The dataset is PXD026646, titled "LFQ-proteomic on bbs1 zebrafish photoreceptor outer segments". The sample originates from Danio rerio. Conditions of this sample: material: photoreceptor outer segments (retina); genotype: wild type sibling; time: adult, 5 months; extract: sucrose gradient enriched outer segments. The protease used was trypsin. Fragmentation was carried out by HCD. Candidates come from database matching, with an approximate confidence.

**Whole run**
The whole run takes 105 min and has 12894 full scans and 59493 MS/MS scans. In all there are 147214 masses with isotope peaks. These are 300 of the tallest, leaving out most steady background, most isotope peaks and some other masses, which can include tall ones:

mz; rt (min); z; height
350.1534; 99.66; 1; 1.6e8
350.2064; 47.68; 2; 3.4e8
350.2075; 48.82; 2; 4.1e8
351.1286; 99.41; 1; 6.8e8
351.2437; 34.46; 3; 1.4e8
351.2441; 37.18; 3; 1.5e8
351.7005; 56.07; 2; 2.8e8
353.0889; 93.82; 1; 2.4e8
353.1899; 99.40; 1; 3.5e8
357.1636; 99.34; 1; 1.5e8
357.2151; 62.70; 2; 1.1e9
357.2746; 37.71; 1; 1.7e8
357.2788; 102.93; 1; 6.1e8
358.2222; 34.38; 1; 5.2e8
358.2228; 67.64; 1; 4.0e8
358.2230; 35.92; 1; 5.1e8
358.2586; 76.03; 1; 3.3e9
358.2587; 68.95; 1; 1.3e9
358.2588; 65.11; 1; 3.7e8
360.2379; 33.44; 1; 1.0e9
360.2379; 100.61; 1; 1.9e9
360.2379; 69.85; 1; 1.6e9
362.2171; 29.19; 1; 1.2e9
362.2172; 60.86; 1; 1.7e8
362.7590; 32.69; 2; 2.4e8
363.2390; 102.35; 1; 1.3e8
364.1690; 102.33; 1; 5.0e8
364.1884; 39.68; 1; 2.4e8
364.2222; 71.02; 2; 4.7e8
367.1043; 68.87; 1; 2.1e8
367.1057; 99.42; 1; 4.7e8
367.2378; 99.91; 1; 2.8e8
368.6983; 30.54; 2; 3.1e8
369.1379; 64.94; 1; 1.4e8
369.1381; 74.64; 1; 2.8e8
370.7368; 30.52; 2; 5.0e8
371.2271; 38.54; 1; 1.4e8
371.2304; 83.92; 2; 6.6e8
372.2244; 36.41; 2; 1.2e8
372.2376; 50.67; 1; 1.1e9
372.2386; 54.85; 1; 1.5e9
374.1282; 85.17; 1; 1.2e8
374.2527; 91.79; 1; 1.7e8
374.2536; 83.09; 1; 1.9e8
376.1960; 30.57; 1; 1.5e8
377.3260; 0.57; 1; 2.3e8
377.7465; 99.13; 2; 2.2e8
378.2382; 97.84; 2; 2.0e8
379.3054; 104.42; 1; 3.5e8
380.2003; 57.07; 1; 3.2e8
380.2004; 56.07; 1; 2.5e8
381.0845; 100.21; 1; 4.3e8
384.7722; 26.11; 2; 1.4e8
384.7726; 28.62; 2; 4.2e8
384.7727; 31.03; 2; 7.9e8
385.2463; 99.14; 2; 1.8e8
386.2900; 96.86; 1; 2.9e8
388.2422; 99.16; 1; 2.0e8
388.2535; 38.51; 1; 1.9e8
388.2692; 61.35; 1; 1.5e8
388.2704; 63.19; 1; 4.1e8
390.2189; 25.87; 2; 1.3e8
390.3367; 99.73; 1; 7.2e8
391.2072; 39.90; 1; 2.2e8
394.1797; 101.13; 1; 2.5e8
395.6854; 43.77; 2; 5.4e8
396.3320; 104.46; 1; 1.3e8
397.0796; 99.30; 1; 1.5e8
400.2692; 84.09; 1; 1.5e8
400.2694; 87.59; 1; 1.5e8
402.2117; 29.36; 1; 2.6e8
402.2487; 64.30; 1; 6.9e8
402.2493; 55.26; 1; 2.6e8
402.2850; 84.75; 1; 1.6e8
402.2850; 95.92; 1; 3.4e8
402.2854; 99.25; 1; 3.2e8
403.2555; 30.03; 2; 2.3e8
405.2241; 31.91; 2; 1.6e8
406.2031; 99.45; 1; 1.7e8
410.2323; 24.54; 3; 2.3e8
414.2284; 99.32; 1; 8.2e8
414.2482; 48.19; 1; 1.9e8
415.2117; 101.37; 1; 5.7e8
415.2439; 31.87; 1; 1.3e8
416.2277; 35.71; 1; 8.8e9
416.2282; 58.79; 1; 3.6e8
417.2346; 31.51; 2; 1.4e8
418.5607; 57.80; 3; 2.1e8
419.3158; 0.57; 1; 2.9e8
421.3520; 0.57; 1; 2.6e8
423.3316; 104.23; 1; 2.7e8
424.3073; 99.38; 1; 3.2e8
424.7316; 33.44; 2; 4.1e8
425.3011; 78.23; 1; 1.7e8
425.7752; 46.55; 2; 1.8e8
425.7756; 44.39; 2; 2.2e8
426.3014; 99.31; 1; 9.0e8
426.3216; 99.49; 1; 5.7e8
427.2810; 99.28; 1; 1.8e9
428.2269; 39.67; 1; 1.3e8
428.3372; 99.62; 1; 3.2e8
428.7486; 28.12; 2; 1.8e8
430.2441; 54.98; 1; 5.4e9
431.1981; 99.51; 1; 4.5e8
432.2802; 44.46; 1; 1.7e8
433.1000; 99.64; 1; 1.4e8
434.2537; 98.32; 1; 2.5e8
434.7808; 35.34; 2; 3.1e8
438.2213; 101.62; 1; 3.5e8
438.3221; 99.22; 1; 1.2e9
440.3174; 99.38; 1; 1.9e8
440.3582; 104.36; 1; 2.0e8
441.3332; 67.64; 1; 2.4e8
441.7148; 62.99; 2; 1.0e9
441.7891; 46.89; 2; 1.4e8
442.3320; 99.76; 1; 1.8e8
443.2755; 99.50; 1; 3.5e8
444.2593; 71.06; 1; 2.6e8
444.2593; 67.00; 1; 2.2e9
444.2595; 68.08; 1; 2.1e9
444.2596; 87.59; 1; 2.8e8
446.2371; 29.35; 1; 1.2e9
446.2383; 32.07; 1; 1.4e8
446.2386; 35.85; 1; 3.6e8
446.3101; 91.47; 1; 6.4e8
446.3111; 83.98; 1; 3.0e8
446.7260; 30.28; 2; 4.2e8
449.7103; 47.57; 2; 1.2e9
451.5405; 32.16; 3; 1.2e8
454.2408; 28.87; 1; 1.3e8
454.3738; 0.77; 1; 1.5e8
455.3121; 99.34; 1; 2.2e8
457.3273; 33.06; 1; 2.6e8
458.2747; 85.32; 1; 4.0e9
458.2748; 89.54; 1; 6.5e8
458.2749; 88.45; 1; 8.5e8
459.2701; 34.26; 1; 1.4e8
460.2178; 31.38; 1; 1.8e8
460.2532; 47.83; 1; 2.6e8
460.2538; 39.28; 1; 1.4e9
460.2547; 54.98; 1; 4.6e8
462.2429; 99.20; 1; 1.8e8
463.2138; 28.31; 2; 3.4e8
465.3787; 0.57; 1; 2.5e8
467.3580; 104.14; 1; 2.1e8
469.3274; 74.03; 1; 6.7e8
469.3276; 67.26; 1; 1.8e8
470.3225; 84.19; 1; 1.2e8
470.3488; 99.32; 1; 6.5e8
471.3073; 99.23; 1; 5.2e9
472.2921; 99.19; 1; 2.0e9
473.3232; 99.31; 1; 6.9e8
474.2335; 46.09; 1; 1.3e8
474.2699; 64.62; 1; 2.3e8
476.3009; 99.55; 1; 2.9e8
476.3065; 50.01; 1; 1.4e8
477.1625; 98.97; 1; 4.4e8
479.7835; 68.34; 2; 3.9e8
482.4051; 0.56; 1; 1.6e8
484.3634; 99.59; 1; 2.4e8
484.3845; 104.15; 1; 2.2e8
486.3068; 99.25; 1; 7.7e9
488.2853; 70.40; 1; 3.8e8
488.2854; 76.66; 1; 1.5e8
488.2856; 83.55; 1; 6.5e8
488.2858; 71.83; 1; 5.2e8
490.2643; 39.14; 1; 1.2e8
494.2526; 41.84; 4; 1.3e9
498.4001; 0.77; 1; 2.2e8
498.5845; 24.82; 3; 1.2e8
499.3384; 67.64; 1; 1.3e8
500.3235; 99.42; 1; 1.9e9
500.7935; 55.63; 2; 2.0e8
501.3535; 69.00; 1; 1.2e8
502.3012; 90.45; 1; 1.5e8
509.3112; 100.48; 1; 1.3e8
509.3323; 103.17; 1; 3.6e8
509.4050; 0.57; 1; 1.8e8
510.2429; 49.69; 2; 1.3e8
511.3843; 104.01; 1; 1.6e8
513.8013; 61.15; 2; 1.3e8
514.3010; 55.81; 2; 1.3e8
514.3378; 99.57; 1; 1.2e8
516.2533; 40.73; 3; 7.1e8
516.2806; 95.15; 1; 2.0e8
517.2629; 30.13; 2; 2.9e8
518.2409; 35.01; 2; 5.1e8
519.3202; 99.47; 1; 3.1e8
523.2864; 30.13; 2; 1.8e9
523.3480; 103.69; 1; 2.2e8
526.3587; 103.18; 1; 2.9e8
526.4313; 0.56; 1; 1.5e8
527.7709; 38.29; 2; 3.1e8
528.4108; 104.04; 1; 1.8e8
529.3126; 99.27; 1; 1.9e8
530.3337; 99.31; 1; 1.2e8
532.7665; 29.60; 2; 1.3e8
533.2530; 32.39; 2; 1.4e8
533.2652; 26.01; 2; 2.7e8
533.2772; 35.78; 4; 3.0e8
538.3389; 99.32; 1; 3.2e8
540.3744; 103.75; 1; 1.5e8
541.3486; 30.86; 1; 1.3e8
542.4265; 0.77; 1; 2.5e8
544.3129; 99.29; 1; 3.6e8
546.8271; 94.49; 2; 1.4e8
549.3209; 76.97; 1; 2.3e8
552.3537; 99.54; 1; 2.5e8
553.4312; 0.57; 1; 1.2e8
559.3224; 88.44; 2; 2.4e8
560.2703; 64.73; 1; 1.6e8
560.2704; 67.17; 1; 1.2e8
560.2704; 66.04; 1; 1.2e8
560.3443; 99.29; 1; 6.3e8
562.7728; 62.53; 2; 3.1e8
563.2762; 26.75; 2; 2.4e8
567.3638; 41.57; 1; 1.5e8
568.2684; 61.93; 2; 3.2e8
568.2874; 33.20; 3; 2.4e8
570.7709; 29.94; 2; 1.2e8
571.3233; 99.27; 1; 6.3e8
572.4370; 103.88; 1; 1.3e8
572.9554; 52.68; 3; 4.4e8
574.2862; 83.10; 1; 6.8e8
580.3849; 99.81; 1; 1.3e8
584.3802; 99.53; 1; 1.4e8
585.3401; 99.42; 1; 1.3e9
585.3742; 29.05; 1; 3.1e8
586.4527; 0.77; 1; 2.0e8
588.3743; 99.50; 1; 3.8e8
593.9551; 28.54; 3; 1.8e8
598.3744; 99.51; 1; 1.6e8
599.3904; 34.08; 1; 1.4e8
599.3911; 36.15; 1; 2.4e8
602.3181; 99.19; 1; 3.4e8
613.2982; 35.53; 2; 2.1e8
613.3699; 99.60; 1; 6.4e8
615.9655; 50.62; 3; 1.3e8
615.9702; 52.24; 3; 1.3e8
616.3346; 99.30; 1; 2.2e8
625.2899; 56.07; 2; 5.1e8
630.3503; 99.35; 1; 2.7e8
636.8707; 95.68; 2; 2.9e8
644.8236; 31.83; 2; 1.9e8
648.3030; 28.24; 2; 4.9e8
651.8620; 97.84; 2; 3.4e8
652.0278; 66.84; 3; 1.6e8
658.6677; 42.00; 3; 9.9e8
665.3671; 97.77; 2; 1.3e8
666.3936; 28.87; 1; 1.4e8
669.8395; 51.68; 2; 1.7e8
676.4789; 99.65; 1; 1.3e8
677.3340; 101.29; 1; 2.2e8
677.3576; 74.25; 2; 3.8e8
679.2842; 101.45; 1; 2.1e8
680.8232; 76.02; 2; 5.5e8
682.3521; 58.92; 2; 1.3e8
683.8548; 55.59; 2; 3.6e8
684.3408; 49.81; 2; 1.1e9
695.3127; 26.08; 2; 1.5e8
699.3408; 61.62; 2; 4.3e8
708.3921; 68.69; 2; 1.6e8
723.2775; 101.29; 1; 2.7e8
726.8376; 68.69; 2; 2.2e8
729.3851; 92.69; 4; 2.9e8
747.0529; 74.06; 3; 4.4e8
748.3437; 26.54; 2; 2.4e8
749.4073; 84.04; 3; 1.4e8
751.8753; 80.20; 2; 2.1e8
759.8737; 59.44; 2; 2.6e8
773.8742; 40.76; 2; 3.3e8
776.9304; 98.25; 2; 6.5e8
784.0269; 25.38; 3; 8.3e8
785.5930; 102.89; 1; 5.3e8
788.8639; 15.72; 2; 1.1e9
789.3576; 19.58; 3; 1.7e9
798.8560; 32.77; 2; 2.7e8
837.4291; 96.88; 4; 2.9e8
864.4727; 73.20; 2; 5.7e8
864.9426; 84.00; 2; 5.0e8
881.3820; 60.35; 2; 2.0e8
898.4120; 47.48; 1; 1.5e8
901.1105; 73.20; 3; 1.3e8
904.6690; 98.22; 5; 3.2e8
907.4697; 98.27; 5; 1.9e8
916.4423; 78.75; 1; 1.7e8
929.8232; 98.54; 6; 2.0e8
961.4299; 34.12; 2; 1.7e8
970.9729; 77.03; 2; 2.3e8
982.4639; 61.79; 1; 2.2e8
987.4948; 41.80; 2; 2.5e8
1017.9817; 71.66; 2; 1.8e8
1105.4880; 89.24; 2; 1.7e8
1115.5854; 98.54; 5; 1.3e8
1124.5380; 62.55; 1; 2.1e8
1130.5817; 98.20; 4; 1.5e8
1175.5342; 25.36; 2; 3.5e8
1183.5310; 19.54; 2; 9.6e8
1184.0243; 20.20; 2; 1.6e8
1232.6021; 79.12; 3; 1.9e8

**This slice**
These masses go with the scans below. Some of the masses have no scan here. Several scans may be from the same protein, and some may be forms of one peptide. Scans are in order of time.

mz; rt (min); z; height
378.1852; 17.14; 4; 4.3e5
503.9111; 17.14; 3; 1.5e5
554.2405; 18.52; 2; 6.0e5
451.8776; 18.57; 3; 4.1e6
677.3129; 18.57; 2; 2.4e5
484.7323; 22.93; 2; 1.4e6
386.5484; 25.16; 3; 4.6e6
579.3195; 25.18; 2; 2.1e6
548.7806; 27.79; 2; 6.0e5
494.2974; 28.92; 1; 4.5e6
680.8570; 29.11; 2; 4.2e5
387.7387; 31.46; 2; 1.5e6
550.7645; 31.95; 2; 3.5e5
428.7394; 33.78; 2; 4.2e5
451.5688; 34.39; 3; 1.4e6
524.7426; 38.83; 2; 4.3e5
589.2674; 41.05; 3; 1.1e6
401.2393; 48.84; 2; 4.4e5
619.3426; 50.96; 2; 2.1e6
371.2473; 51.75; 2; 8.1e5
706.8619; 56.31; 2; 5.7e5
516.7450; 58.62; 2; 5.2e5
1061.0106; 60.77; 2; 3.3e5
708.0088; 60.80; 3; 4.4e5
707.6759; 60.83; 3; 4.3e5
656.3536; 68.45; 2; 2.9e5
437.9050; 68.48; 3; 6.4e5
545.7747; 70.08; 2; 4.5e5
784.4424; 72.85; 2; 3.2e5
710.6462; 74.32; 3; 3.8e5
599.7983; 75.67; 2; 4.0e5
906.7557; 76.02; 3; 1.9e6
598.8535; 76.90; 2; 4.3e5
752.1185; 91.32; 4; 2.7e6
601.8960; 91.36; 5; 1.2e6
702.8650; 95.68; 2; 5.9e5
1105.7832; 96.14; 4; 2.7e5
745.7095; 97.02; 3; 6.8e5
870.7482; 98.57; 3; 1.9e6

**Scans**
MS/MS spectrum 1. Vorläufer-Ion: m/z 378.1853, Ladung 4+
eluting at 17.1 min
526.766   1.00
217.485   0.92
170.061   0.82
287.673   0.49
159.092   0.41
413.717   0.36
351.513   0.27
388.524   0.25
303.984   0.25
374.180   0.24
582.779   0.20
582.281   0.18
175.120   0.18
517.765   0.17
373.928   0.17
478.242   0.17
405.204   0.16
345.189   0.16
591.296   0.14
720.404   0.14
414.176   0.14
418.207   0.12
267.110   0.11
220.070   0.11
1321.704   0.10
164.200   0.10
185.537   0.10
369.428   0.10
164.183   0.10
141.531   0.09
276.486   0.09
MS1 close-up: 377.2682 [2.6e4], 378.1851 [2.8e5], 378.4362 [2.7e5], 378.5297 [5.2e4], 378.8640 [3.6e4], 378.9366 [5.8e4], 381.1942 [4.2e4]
Annotation:
175.120 → y1 +R
287.673 → y4^2 +DRK
345.189 → y5^2 +D
413.717 → y6^2 +H
478.242 → y7^2 +E
526.766 → y8^2 +P
351.513 → y8^3
591.296 → y9^2 +E
418.207 → y10^3 +A
405.204 → y6-17^2
517.765 → y8-18^2
582.281 → y9-18^2
582.779 → y9-17^2
373.928 → parent-17^4
267.110 → int(EH)
159.092 → Imm-W
374.180 → parent-17^4 isotope
Best match: WAAEPEHDDRKR
Match confidence: 99%

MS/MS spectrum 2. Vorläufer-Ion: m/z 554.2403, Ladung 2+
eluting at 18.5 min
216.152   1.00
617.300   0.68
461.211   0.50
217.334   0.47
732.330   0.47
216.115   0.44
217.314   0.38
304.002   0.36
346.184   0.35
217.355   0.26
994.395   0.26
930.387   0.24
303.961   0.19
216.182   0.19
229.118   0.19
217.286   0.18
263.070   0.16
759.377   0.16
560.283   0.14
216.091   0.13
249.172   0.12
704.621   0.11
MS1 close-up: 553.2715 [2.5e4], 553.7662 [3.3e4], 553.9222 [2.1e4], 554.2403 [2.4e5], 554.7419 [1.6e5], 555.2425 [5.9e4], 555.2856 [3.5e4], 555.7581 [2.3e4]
Annotation:
346.184 → y3 +NGR
461.211 → y4 +D
560.283 → y5 +V
617.300 → y6 +G
732.330 → y7 +D
994.395 → y9 +DM[Oxidation]
229.118 → b2 +ID
930.387 → y9-64
Best match: IDM[Oxidation]DGVDNGR
Match confidence: 99%

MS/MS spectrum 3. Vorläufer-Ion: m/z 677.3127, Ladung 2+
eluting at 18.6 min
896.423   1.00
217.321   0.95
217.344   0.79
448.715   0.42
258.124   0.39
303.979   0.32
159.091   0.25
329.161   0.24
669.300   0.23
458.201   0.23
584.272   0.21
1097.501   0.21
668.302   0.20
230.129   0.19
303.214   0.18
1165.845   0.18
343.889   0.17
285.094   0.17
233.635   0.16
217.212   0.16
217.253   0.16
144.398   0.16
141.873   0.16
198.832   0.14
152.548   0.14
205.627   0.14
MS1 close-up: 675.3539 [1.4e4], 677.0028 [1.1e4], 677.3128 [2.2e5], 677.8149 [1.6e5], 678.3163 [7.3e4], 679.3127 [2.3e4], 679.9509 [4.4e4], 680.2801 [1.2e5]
Annotation:
303.214 → y2 +RK
896.423 → y7
448.715 → y7^2
584.272 → y10^2 +AAE
258.124 → b2 +WA
329.161 → b3 +A
458.201 → b4 +E
230.129 → a2
668.302 → parent-18^2
159.091 → Imm-W
Best match: WAAEPEHDDRK
Match confidence: 99%

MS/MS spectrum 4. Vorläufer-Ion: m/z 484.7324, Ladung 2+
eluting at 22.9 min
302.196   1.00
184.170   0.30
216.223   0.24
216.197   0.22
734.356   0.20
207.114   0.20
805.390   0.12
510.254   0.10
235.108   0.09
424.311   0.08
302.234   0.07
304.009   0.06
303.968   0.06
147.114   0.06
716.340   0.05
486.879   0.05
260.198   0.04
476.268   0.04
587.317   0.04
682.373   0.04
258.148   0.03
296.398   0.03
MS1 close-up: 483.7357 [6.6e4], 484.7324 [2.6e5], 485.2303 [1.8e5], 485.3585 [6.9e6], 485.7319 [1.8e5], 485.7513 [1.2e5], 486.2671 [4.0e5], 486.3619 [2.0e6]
Annotation:
147.114 → y1 +K
260.198 → y2 +I
476.268 → y4 +SE
734.356 → y6 +EE
805.390 → y7 +A
235.108 → b2 +YA
716.340 → y6-18
207.114 → a2
Best match: YAEESEIK
Match confidence: 99%

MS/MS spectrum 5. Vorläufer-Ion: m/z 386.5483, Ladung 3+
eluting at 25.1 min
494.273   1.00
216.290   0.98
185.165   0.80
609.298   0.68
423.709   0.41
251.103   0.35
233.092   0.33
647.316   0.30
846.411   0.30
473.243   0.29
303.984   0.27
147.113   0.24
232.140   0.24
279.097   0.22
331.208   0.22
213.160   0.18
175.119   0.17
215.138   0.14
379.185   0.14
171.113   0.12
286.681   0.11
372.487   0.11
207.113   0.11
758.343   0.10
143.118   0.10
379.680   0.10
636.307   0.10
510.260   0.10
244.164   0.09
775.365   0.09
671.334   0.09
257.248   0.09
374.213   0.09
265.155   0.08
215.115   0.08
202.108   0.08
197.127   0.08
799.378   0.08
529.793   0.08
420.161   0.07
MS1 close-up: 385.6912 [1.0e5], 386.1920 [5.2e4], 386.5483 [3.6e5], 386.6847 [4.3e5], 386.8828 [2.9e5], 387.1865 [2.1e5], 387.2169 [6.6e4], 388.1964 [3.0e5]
Annotation:
147.113 → y1 +K
510.260 → y4 +EAY
647.316 → y5 +H
846.411 → y7 +AQ
423.709 → y7^2
473.243 → y8^2 +V
213.160 → b2 +VL
758.343 → y6-17
379.185 → y6-18^2
379.680 → y6-17^2
185.165 → a2
Best match: VLVAQHEAYK
Match confidence: 99%

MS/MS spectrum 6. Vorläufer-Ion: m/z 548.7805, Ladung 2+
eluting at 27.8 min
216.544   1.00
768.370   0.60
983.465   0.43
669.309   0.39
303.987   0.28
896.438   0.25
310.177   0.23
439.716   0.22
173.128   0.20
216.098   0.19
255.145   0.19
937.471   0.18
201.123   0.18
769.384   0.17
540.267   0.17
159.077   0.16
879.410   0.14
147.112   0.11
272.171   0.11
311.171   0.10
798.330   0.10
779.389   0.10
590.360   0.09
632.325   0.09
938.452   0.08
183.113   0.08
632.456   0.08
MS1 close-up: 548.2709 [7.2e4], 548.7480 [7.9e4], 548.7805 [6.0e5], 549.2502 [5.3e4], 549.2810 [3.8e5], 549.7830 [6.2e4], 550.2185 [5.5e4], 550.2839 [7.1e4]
Annotation:
147.112 → y1 +K
310.177 → y2 +Y
540.267 → y4 +TE
669.309 → y5 +E
768.370 → y6 +V
896.438 → y7 +Q
983.465 → y8 +S
201.123 → b2 +LS
879.410 → y7-17
439.716 → y7-18^2
183.113 → b2-18
311.171 → b3-18
173.128 → a2
216.098 → int(SQ)
Best match: LSQVETEYK
Match confidence: 99%

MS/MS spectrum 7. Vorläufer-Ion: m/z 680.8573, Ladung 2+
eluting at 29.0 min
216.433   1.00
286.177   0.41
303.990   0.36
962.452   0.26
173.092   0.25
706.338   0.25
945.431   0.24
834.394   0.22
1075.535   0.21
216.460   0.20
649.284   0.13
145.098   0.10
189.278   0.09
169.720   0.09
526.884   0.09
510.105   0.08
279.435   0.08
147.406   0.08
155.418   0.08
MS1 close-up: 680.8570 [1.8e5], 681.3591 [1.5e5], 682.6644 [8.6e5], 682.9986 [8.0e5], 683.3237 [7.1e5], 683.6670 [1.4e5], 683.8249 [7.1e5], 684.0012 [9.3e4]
Annotation:
706.338 → y6
834.394 → y7 +Q
962.452 → y8 +Q
1075.535 → y9 +L
173.092 → b2 +TA
286.177 → b3 +L
945.431 → y8-17
145.098 → a2
Best match: TALLQQSENQTK
Match confidence: 90%

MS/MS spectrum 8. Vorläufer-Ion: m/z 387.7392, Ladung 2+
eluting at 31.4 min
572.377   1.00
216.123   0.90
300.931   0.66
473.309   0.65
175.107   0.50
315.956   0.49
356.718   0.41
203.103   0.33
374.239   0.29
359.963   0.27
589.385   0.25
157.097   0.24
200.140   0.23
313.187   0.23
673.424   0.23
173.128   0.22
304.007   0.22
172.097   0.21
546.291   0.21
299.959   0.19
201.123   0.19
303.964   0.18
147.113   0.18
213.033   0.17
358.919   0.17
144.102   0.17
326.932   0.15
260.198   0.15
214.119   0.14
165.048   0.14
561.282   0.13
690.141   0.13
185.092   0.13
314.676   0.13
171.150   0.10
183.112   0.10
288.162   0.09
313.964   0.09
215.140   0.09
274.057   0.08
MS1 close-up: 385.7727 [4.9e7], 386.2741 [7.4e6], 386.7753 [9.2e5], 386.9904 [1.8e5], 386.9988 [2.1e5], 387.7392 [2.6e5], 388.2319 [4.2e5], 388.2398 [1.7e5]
Annotation:
147.113 → y1 +K
260.198 → y2 +L
374.239 → y3 +N
473.309 → y4 +V
572.377 → y5 +V
673.424 → y6 +T
203.103 → b2 +TT
185.092 → b2-18
175.107 → a2
313.187 → int(VVN)
Best match: TTVVNLK
Match confidence: 98%

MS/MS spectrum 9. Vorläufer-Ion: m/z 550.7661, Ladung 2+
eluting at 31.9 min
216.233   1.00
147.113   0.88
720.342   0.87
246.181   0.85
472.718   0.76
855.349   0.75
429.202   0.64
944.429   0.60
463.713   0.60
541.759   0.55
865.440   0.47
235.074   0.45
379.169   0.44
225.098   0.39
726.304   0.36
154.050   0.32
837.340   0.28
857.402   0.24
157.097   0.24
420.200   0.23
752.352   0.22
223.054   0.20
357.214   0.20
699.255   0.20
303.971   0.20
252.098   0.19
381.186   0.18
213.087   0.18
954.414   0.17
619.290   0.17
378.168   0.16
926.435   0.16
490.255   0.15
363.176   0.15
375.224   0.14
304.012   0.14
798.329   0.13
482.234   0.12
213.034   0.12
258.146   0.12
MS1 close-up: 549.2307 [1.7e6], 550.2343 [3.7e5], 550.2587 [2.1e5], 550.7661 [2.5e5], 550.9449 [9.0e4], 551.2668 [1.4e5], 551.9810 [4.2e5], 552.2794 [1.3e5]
Annotation:
147.113 → y1 +K
246.181 → y2 +V
375.224 → y3 +E
490.255 → y4 +D
619.290 → y5 +E
720.342 → y6 +T
857.402 → y7 +H
429.202 → y7^2
944.429 → y8 +S
472.718 → y8^2
157.097 → b2 +GV
381.186 → b4 +SH
482.234 → b5 +T
726.304 → b7 +ED
855.349 → b8 +E
954.414 → b9 +V
357.214 → y3-18
420.200 → y7-18^2
463.713 → y8-18^2
363.176 → b4-18
837.340 → b8-18
541.759 → parent-18^2
225.098 → int(SH)
Best match: GVSHTEDEVK
Match confidence: 99%

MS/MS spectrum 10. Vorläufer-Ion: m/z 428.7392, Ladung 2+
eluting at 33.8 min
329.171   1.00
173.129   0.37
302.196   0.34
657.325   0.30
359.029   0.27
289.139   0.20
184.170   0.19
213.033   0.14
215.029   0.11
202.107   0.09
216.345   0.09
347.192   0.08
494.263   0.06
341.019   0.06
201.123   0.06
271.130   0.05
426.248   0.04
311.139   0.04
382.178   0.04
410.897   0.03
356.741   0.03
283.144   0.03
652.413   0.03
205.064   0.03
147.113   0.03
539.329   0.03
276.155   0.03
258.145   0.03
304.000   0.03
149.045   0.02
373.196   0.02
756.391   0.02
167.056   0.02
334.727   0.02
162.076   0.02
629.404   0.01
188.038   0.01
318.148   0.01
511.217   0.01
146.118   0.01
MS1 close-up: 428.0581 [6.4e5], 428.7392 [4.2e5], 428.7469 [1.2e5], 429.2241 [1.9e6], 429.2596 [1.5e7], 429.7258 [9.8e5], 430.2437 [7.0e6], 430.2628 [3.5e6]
Annotation:
426.248 → y4
539.329 → y5 +I
652.413 → y6 +I
205.064 → b2 +GM[Oxidation]
318.148 → b3 +I
Best match: GM[Oxidation]IIGPPR
Match confidence: 50%
Probably co-isolated: TVYFAEK [z=2] - y1 147.113, b2 201.123, y2 276.155, y3 347.192, y4 494.263, y5 657.325, y6 756.391

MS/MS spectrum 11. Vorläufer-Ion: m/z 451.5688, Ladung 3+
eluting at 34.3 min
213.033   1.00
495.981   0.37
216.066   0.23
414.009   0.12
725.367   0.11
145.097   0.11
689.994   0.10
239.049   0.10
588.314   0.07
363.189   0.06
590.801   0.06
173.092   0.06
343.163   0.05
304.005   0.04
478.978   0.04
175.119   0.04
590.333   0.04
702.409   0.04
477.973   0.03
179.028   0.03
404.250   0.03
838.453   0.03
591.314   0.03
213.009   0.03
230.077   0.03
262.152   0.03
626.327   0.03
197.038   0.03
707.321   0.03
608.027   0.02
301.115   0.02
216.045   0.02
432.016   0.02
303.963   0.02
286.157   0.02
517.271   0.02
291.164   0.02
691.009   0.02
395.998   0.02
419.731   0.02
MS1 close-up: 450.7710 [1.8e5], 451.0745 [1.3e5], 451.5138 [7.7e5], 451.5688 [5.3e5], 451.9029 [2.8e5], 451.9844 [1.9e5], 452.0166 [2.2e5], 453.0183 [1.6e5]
Annotation:
175.119 → y1 +R
517.271 → y4 +ENV
588.314 → y5 +A
725.367 → y6 +H
363.189 → y6^2
838.453 → y7 +I
419.731 → y7^2
590.801 → y10^2 +NDL
626.327 → y11^2 +A
173.092 → b2 +TA
145.097 → a2
Best match: TANDLIHAENVR
Match confidence: 99%

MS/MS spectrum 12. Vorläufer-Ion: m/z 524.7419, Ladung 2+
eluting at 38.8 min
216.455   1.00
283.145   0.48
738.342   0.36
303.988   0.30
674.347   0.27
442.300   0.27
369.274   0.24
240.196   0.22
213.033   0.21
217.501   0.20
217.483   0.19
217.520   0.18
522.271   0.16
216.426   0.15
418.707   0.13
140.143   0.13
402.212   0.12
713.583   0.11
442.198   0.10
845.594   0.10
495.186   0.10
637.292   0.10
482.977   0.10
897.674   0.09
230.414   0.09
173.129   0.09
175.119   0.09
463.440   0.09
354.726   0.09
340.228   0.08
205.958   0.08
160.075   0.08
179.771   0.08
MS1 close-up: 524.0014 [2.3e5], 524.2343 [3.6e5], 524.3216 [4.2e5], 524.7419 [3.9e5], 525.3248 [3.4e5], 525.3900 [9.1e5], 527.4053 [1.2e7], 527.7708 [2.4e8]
Annotation:
175.119 → y1 +R
522.271 → y4 +LM[Oxidation]S
637.292 → y5 +D
738.342 → y6 +T
674.347 → y6-64
442.198 → y7-18^2
283.145 → a2
Best match: FYTDLM[Oxidation]SR
Match confidence: 99%

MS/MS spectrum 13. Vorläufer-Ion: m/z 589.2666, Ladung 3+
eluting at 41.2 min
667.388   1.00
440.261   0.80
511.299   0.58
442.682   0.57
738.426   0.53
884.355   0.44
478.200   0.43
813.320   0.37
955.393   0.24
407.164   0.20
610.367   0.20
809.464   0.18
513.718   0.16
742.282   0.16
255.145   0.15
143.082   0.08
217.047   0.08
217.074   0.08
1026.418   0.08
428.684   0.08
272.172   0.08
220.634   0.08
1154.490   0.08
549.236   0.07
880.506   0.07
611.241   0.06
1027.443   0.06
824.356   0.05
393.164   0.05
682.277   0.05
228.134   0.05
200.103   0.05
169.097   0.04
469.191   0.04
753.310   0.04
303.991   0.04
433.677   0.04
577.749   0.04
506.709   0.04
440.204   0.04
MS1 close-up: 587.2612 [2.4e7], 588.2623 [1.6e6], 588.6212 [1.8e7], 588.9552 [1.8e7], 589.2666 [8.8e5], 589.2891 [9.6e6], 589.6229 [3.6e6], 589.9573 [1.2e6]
Annotation: -
Best match: AMGSDWFAQTYM[Oxidation]GRK selected as M+1
Match confidence: 35%
Competing matches: SDEDKENDLDRETSL [15%]
Different peptides fit this precursor.

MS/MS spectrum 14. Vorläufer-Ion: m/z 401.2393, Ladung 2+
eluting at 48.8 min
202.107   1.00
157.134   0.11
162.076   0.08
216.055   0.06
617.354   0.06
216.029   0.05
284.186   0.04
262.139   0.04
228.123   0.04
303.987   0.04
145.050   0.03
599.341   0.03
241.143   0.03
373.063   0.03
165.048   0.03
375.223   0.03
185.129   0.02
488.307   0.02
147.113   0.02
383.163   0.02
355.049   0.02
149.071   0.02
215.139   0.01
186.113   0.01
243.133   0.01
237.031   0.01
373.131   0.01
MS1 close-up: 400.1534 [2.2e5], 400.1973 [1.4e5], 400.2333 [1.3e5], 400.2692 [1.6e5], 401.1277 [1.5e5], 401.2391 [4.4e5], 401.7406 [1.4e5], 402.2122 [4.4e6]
Annotation:
147.113 → y1 +K
262.139 → y2 +D
375.223 → y3 +L
488.307 → y4 +L
617.354 → y5 +E
185.129 → b2 +AI
599.341 → y5-18
157.134 → a2
Best match: AIELLDK
Match confidence: 98%

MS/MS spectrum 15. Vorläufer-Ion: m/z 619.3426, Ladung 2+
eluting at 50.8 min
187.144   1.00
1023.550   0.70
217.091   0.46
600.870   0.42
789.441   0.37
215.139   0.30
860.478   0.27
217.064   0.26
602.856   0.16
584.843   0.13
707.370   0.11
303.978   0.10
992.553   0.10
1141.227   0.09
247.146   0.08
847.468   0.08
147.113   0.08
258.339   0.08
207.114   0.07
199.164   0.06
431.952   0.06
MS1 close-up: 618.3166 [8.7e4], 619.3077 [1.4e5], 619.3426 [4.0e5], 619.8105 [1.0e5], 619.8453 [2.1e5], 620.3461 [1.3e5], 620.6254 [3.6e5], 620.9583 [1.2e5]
Annotation:
147.113 → y1 +K
789.441 → y8
860.478 → y9 +A
1023.550 → y10 +Y
215.139 → b2 +TI
187.144 → a2
Best match: TIYAGNALSTVK
Match confidence: 85%

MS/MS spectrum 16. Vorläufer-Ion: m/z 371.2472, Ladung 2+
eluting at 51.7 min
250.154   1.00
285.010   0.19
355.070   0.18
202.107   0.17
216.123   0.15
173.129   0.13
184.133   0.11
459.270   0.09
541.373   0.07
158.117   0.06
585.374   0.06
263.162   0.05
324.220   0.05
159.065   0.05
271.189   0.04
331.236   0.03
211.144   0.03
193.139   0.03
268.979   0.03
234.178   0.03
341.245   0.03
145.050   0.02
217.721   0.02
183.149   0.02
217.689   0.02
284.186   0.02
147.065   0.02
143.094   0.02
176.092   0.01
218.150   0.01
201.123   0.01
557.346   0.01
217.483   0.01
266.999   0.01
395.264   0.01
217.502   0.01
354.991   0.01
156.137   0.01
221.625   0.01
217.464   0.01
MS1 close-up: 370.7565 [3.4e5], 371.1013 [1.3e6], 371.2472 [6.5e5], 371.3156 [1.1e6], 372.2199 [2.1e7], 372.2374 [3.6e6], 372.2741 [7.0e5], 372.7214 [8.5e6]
Annotation:
218.150 → y2 +AK
331.236 → y3 +L
541.373 → y5 +PI
271.189 → y5^2
201.123 → b2 +SI
173.129 → a2
Best match: SIPILAK
Match confidence: 75%

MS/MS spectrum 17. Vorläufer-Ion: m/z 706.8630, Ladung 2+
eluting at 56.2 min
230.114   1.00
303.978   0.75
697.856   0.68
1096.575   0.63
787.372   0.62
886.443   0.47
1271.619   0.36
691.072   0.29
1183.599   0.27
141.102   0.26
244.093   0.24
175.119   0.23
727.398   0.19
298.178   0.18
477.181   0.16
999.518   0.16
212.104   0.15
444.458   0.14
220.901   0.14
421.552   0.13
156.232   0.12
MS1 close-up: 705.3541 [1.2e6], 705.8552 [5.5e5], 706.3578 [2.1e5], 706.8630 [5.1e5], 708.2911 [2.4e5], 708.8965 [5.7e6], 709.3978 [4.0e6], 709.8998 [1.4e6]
Annotation:
175.119 → y1 +R
787.372 → y6
886.443 → y7 +V
999.518 → y8 +L
1096.575 → y9 +P
1183.599 → y10 +S
230.114 → b2 +QT
212.104 → b2-18
697.856 → parent-18^2
298.178 → int(SPL)
Best match: QTSPLVQYYSAR
Match confidence: 99%

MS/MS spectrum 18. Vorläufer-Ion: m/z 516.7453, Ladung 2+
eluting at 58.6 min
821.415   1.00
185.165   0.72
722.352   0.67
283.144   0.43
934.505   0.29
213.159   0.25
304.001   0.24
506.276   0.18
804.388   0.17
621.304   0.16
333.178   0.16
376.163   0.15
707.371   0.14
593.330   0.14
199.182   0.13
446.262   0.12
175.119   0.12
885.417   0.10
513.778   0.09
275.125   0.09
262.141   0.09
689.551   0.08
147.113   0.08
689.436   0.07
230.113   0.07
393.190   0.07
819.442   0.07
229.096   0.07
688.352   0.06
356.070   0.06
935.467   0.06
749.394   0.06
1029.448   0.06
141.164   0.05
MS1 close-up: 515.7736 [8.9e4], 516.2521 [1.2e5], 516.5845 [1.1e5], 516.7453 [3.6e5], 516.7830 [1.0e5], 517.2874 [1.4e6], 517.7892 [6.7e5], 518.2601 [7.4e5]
Against scan 12, the neutral mass is about 15.99 Da lighter. Recurring here: scan 12's y1. Moved by the same mass: that scan's y4 to 506.276, y5 to 621.304, y6 to 722.352.
Annotation:
175.119 → y1 +R
393.190 → y3 +MS
506.276 → y4 +L
621.304 → y5 +D
722.352 → y6 +T
885.417 → y7 +Y
376.163 → y3-17
283.144 → a2
Best match: FYTDLMSR
Match confidence: 99%

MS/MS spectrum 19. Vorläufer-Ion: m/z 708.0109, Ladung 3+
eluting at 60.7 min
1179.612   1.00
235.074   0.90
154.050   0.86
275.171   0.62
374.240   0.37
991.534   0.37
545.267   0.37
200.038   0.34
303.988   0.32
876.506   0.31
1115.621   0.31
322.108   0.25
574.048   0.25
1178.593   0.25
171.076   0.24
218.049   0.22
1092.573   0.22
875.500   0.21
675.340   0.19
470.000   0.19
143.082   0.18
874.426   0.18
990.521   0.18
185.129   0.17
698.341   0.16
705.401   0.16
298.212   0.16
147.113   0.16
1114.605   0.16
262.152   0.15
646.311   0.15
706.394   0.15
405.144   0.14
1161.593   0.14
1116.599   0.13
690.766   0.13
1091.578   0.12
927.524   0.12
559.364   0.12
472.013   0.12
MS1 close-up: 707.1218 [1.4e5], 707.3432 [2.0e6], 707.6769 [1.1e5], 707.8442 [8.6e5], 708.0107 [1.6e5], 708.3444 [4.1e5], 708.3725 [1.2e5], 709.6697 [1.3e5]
Annotation:
262.152 → y2 +SR
545.267 → y5 +PAD
646.311 → y6 +T
185.129 → b2 +LA
298.212 → b3 +L
Best match: LALVSDADSVASAM[Oxidation]QTPADSR selected as M+1
Match confidence: 85%

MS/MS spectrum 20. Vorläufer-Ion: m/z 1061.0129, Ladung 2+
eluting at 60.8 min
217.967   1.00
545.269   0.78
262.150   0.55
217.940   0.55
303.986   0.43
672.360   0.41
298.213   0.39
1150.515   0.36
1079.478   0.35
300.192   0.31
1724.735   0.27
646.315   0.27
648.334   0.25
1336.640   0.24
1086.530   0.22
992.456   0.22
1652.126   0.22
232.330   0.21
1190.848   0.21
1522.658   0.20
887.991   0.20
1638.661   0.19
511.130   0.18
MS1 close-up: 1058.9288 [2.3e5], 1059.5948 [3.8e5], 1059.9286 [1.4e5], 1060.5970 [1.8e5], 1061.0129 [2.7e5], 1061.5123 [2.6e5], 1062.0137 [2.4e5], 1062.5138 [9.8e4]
Annotation:
262.150 → y2 +SR
545.269 → y5 +PAD
646.315 → y6 +T
992.456 → y9 +AM[Oxidation]Q
1079.478 → y10 +S
1150.515 → y11 +A
1522.658 → y15
1724.735 → y17 +SD
298.213 → b3 +LAL
300.192 → int(LVS)
Best match: LALVSDADSVASAM[Oxidation]QTPADSR
Match confidence: 99%

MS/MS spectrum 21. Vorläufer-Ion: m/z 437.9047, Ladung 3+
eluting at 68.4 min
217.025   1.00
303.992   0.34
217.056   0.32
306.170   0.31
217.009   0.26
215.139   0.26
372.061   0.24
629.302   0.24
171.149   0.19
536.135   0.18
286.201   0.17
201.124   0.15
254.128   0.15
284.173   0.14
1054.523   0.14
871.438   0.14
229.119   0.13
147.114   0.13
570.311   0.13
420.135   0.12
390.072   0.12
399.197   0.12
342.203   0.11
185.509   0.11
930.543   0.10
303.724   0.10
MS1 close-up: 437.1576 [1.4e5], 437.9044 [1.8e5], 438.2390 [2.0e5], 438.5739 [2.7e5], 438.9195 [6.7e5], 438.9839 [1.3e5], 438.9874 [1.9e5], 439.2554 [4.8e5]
Annotation:
147.114 → y1 +K
284.173 → y2 +H
399.197 → y3 +D
629.302 → y5 +MV
871.438 → y7 +EI
342.203 → b3 +IEV
570.311 → b5 +VE
215.139 → a2
Best match: IEVVEIMVDHK
Match confidence: 99%

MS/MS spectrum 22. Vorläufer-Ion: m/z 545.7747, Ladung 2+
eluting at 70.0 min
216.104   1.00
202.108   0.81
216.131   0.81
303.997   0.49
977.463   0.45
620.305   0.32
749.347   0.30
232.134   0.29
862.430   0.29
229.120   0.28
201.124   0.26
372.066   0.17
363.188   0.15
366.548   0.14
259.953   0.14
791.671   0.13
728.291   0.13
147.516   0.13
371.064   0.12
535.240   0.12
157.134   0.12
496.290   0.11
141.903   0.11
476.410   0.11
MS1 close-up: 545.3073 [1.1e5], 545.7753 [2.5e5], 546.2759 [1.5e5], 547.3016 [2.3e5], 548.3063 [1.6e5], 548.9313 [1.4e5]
Annotation:
363.188 → y3 +TDK
620.305 → y5 +AW
749.347 → y6 +E
862.430 → y7 +L
977.463 → y8 +D
229.120 → b2 +LD
201.124 → a2
Best match: LDLEAWTDK
Match confidence: 99%

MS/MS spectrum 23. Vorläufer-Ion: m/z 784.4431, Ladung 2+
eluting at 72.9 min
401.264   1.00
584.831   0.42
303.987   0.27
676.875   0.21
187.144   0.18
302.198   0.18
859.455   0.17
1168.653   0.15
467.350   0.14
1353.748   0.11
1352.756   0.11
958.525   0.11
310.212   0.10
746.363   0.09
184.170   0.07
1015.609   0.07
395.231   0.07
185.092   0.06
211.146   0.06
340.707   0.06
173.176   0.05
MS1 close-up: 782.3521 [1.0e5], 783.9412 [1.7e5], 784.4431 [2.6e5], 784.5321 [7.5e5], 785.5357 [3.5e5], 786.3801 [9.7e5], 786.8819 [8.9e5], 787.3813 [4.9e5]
Annotation:
746.363 → y6
859.455 → y7 +L
958.525 → y8 +V
1168.653 → y10 +PL
584.831 → y10^2
1352.756 → y12 +PS
676.875 → y12^2
187.144 → a2
310.212 → int(PLV)
395.231 → int(IPSP)
Best match: TIPSPLVLNQEEVK selected as M+1
Match confidence: 90%

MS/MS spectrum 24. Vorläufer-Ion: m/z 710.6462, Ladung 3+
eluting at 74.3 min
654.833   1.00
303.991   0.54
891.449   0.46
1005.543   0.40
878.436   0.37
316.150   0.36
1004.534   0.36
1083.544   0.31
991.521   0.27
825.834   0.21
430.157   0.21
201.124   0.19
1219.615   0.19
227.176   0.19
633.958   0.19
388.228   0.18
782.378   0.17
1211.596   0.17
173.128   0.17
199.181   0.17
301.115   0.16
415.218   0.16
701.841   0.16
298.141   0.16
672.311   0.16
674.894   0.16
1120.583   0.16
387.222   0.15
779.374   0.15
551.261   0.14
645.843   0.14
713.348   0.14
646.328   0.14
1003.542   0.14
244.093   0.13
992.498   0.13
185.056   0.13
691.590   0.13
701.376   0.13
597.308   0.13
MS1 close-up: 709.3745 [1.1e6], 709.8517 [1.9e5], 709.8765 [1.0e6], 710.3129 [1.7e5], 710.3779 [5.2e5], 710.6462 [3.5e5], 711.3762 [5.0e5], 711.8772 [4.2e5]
Annotation:
713.348 → y11^2
825.834 → b13^2
Best match: DDTEENHLRDYFDQFGK selected as M+1
Match confidence: 60%

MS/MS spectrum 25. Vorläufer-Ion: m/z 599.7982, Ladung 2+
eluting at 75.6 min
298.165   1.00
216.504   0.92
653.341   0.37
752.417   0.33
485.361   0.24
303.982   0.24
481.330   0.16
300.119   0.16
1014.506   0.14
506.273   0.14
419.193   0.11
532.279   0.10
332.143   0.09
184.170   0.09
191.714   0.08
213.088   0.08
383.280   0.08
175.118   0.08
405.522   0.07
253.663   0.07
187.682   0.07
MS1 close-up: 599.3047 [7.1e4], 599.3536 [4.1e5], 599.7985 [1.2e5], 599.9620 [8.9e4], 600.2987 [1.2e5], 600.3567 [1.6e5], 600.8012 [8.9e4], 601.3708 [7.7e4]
Annotation:
175.118 → y1 +R
506.273 → y4 +YAP
653.341 → y5 +F
752.417 → y6 +V
1014.506 → y8 +DF
300.119 → b3 +SPD
Best match: SPDFVFYAPR
Match confidence: 99%

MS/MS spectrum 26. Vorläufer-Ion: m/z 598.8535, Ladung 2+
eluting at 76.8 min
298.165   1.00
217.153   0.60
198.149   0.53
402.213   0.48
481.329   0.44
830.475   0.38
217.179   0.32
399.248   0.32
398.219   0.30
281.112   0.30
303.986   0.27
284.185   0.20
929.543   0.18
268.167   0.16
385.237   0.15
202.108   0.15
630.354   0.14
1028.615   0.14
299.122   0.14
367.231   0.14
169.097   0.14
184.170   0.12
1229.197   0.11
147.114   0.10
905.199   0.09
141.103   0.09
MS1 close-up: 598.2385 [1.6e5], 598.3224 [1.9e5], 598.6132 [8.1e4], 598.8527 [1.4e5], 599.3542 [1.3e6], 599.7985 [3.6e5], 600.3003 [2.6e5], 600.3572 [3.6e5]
Annotation:
630.354 → y6
830.475 → y8 +SI
929.543 → y9 +V
1028.615 → y10 +V
169.097 → b2 +AP
268.167 → b3 +V
367.231 → b4 +V
141.103 → a2
Best match: APVVSIAVLDGR
Match confidence: 90%

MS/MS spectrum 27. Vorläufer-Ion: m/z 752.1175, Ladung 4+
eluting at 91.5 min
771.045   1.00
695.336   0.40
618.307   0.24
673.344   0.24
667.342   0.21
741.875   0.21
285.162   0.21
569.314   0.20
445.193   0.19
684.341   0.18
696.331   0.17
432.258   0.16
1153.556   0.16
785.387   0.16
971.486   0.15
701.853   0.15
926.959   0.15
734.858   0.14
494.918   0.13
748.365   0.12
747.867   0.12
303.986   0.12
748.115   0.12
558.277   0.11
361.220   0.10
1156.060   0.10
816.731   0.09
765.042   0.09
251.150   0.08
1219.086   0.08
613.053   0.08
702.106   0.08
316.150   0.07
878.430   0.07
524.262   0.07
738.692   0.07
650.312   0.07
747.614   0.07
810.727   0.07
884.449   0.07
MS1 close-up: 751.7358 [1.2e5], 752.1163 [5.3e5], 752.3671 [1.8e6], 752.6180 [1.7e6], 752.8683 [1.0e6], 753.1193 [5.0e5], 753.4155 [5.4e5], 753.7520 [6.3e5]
Annotation:
361.220 → y3 +SVR
432.258 → y4 +A
569.314 → y5 +H
285.162 → y5^2
684.341 → y6 +D
884.449 → y8 +SL
971.486 → y9 +S
673.344 → y13^2
741.875 → y14^2 +H
494.918 → y14^3
785.387 → y15^2 +S
878.430 → y16^2 +W
926.959 → y17^2 +P
618.307 → y17^3
738.692 → y20^3 +PTY
1156.060 → y21^2 +P
771.045 → y21^3
816.731 → y22^3 +H
316.150 → b3 +SDL
445.193 → b4 +E
558.277 → b5 +L
695.336 → b6 +H
1153.556 → b10
1219.086 → b22^2
667.342 → a6
747.614 → parent-18^4
747.867 → parent-17^4
251.150 → int(LH)
748.115 → parent-17^4 isotope
748.365 → parent-17^4 2nd isotope
Best match: SDLELHPPTYPWSHGGFLSSLDHASVR
Match confidence: 99%

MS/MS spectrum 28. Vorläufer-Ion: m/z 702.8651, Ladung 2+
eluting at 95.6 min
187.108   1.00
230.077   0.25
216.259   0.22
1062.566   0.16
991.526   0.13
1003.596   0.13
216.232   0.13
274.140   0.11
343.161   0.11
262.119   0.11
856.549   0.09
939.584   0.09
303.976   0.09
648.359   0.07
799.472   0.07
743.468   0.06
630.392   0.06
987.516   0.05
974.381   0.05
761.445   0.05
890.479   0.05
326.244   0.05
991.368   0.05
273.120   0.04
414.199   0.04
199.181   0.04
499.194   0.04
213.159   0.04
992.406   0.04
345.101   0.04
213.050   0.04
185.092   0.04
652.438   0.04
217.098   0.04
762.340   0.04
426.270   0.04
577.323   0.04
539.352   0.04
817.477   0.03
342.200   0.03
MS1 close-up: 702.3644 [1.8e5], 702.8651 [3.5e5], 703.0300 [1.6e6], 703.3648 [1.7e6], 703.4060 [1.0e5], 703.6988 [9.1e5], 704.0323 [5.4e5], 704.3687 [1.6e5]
Annotation:
577.323 → y5
648.359 → y6 +A
761.445 → y7 +L
890.479 → y8 +E
991.526 → y9 +T
1062.566 → y10 +A
230.077 → b2 +DN
343.161 → b3 +L
414.199 → b4 +A
213.050 → b2-17
Best match: DNLATELAELTSK
Match confidence: 99%

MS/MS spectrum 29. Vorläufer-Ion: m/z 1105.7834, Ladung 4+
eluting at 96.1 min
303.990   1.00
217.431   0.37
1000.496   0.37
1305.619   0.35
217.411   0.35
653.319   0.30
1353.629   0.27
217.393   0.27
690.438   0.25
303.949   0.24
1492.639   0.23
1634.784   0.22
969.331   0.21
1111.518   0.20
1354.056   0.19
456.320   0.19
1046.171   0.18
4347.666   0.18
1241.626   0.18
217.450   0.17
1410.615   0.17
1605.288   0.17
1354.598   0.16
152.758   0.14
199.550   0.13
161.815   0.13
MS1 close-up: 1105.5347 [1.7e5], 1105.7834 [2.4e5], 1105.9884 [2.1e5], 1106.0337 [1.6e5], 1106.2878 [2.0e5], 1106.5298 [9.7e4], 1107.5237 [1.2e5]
Annotation: -
Best match: unidentified

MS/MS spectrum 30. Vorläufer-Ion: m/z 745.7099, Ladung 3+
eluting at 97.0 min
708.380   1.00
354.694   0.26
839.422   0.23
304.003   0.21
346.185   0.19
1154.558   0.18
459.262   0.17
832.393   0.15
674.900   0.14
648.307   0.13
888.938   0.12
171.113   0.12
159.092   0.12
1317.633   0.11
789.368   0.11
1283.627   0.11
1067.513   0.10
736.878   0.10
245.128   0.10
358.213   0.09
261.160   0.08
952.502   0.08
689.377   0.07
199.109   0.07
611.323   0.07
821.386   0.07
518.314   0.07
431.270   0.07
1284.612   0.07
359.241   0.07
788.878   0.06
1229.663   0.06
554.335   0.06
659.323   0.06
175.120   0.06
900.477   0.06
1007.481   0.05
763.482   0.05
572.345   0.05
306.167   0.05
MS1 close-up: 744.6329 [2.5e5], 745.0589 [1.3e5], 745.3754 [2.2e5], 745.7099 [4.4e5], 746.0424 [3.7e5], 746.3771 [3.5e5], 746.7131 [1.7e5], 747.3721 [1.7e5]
Annotation:
175.120 → y1 +R
359.241 → y3 +LA
611.323 → y5 +HD
306.167 → y5^2
708.380 → y6 +P
354.694 → y6^2
839.422 → y7 +M
952.502 → y8 +L
1154.558 → y10 +SD
1317.633 → y11 +Y
659.323 → y11^2
788.878 → y14^2 +GTT
832.393 → y15^2 +S
888.938 → y16^2 +L
199.109 → b2 +TP
459.262 → b4 +FL
572.345 → b5 +L
1283.627 → b12
346.185 → y6-17^2
554.335 → b5-18
900.477 → b9-18
171.113 → a2
431.270 → a4
245.128 → int(PF)
261.160 → int(FL)
358.213 → int(PFL)
Best match: TPFLLSGTTYSDLMPHDLAR
Match confidence: 99%

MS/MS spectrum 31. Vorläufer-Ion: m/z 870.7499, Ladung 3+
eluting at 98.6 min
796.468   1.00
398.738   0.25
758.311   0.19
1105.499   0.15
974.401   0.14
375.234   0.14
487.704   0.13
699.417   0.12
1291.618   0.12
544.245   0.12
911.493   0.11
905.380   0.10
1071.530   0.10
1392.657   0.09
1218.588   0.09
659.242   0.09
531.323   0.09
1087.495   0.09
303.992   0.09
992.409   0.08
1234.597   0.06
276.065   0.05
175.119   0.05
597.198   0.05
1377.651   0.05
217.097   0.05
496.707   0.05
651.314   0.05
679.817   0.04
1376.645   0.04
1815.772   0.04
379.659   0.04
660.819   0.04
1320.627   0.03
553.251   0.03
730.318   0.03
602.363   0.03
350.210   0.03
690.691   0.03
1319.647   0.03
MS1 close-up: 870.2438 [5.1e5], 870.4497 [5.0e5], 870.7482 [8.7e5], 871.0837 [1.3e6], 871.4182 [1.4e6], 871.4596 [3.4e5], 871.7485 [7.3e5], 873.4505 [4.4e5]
Annotation:
175.119 → y1 +R
375.234 → y3 +SL
531.323 → y5 +GV
602.363 → y6 +A
699.417 → y7 +P
350.210 → y7^2
796.468 → y8 +P
398.738 → y8^2
911.493 → y9 +D
1071.530 → y10 +C[Carbamidomethyl]
1234.597 → y11 +Y
1291.618 → y12 +G
1392.657 → y13 +T
659.242 → b6
758.311 → b7 +V
379.659 → b7^2
905.380 → b8 +F
992.409 → b9 +S
496.707 → b9^2
1105.499 → b10 +L
553.251 → b10^2
1218.588 → b11 +L
1319.647 → b12 +T
1376.645 → b13 +G
974.401 → b9-18
487.704 → b9-18^2
1087.495 → b10-18
544.245 → b10-18^2
651.314 → b12-18^2
679.817 → b13-18^2
730.318 → a7
276.065 → int(C[Carbamidomethyl]D)
1377.651 → b13 isotope
Best match: HGGEDYVFSLLTGYC[Carbamidomethyl]DPPAGVSLR
Match confidence: 99%

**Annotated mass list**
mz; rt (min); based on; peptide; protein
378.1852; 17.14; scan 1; WAAEPEHDDRKR; cyc1
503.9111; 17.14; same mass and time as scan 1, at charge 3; WAAEPEHDDRKR; cyc1
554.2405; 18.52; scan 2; IDM[Oxidation]DGVDNGR; tmem63ba
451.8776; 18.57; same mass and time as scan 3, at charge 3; WAAEPEHDDRK; cyc1
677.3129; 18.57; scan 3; WAAEPEHDDRK; cyc1
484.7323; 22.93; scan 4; YAEESEIK; tmem63ba
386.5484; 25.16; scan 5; VLVAQHEAYK; etfa
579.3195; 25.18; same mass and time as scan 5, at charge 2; VLVAQHEAYK; etfa
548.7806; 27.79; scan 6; LSQVETEYK; cacna2d2a
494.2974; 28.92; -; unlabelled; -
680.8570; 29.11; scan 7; TALLQQSENQTK; msnb
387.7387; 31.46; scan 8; TTVVNLK; tmem63ba
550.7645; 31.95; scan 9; GVSHTEDEVK; cyc1
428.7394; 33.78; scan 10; GM[Oxidation]IIGPPR (only a guess); a variant or close relative of ube2v2, if the peptide is right
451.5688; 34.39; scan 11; TANDLIHAENVR; msnb
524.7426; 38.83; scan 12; FYTDLM[Oxidation]SR; tmem63ba
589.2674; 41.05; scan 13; AMGSDWFAQTYM[Oxidation]GRK selected as M+1 (only a guess); hadhb, if the peptide is right
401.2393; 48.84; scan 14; AIELLDK; lin7c
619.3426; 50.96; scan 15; TIYAGNALSTVK; etfa
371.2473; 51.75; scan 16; SIPILAK (uncertain); ube2v2, if the peptide is right
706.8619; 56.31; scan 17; QTSPLVQYYSAR; ak2
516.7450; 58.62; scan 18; FYTDLMSR; tmem63ba
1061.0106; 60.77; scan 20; LALVSDADSVASAM[Oxidation]QTPADSR; tmem63ba
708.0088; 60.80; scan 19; LALVSDADSVASAM[Oxidation]QTPADSR selected as M+1; tmem63ba
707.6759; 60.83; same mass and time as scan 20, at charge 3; LALVSDADSVASAM[Oxidation]QTPADSR; tmem63ba
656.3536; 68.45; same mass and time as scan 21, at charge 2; IEVVEIMVDHK; hnrnpa1b
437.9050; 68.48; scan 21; IEVVEIMVDHK; hnrnpa1b
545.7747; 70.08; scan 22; LDLEAWTDK; cacna2d2a
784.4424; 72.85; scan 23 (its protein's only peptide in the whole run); TIPSPLVLNQEEVK selected as M+1; sgip1a (rests on one peptide)
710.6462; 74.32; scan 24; DDTEENHLRDYFDQFGK selected as M+1 (uncertain); hnrnpa1b, if the peptide is right
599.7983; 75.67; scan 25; SPDFVFYAPR; msnb
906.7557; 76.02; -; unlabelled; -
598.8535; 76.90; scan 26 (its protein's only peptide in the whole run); APVVSIAVLDGR; llgl1 (rests on one peptide)
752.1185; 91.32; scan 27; SDLELHPPTYPWSHGGFLSSLDHASVR; cyc1
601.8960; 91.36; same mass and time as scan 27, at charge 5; SDLELHPPTYPWSHGGFLSSLDHASVR; cyc1
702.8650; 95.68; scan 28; DNLATELAELTSK; msnb
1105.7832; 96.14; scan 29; unlabelled; -
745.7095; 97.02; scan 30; TPFLLSGTTYSDLMPHDLAR; hadhb
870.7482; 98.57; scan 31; HGGEDYVFSLLTGYC[Carbamidomethyl]DPPAGVSLR; cyc1

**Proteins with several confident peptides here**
- Scans 1, 3, 9, 27 and 31: 5 peptides of Cytochrome c1, heme protein, mitochondrial (cyc1, Q3B7R0). These scans cover residues 67-93, 119-128, 187-210 and 258-269 of its 307 residues.
- Scans 2, 4, 8, 12, 18, 19 and 20: 5 peptides of CSC1-like protein 2 isoform X2 (tmem63ba, A0A2R8S024). These scans cover residues 67-87, 182-188, 239-246, 286-293 and 732-741 of its 802 residues.
- Scans 5 and 15: 2 peptides of Electron transfer flavoprotein subunit alpha (etfa, Q7ZUS9). These scans cover residues 77-86 and 148-159 of its 333 residues.
- Scans 6 and 22: 2 peptides of Voltage-dependent calcium channel subunit alpha-2/delta-2a precursor (cacna2d2a, A0AB40E7N5). These scans cover residues 815-823 and 1040-1048 of its 1109 residues.
- Scans 7, 11, 25 and 28: 4 peptides of Moesin b (msnb, E7F638). These scans cover residues 262-271, 399-410, 413-425 and 539-550 of its 577 residues.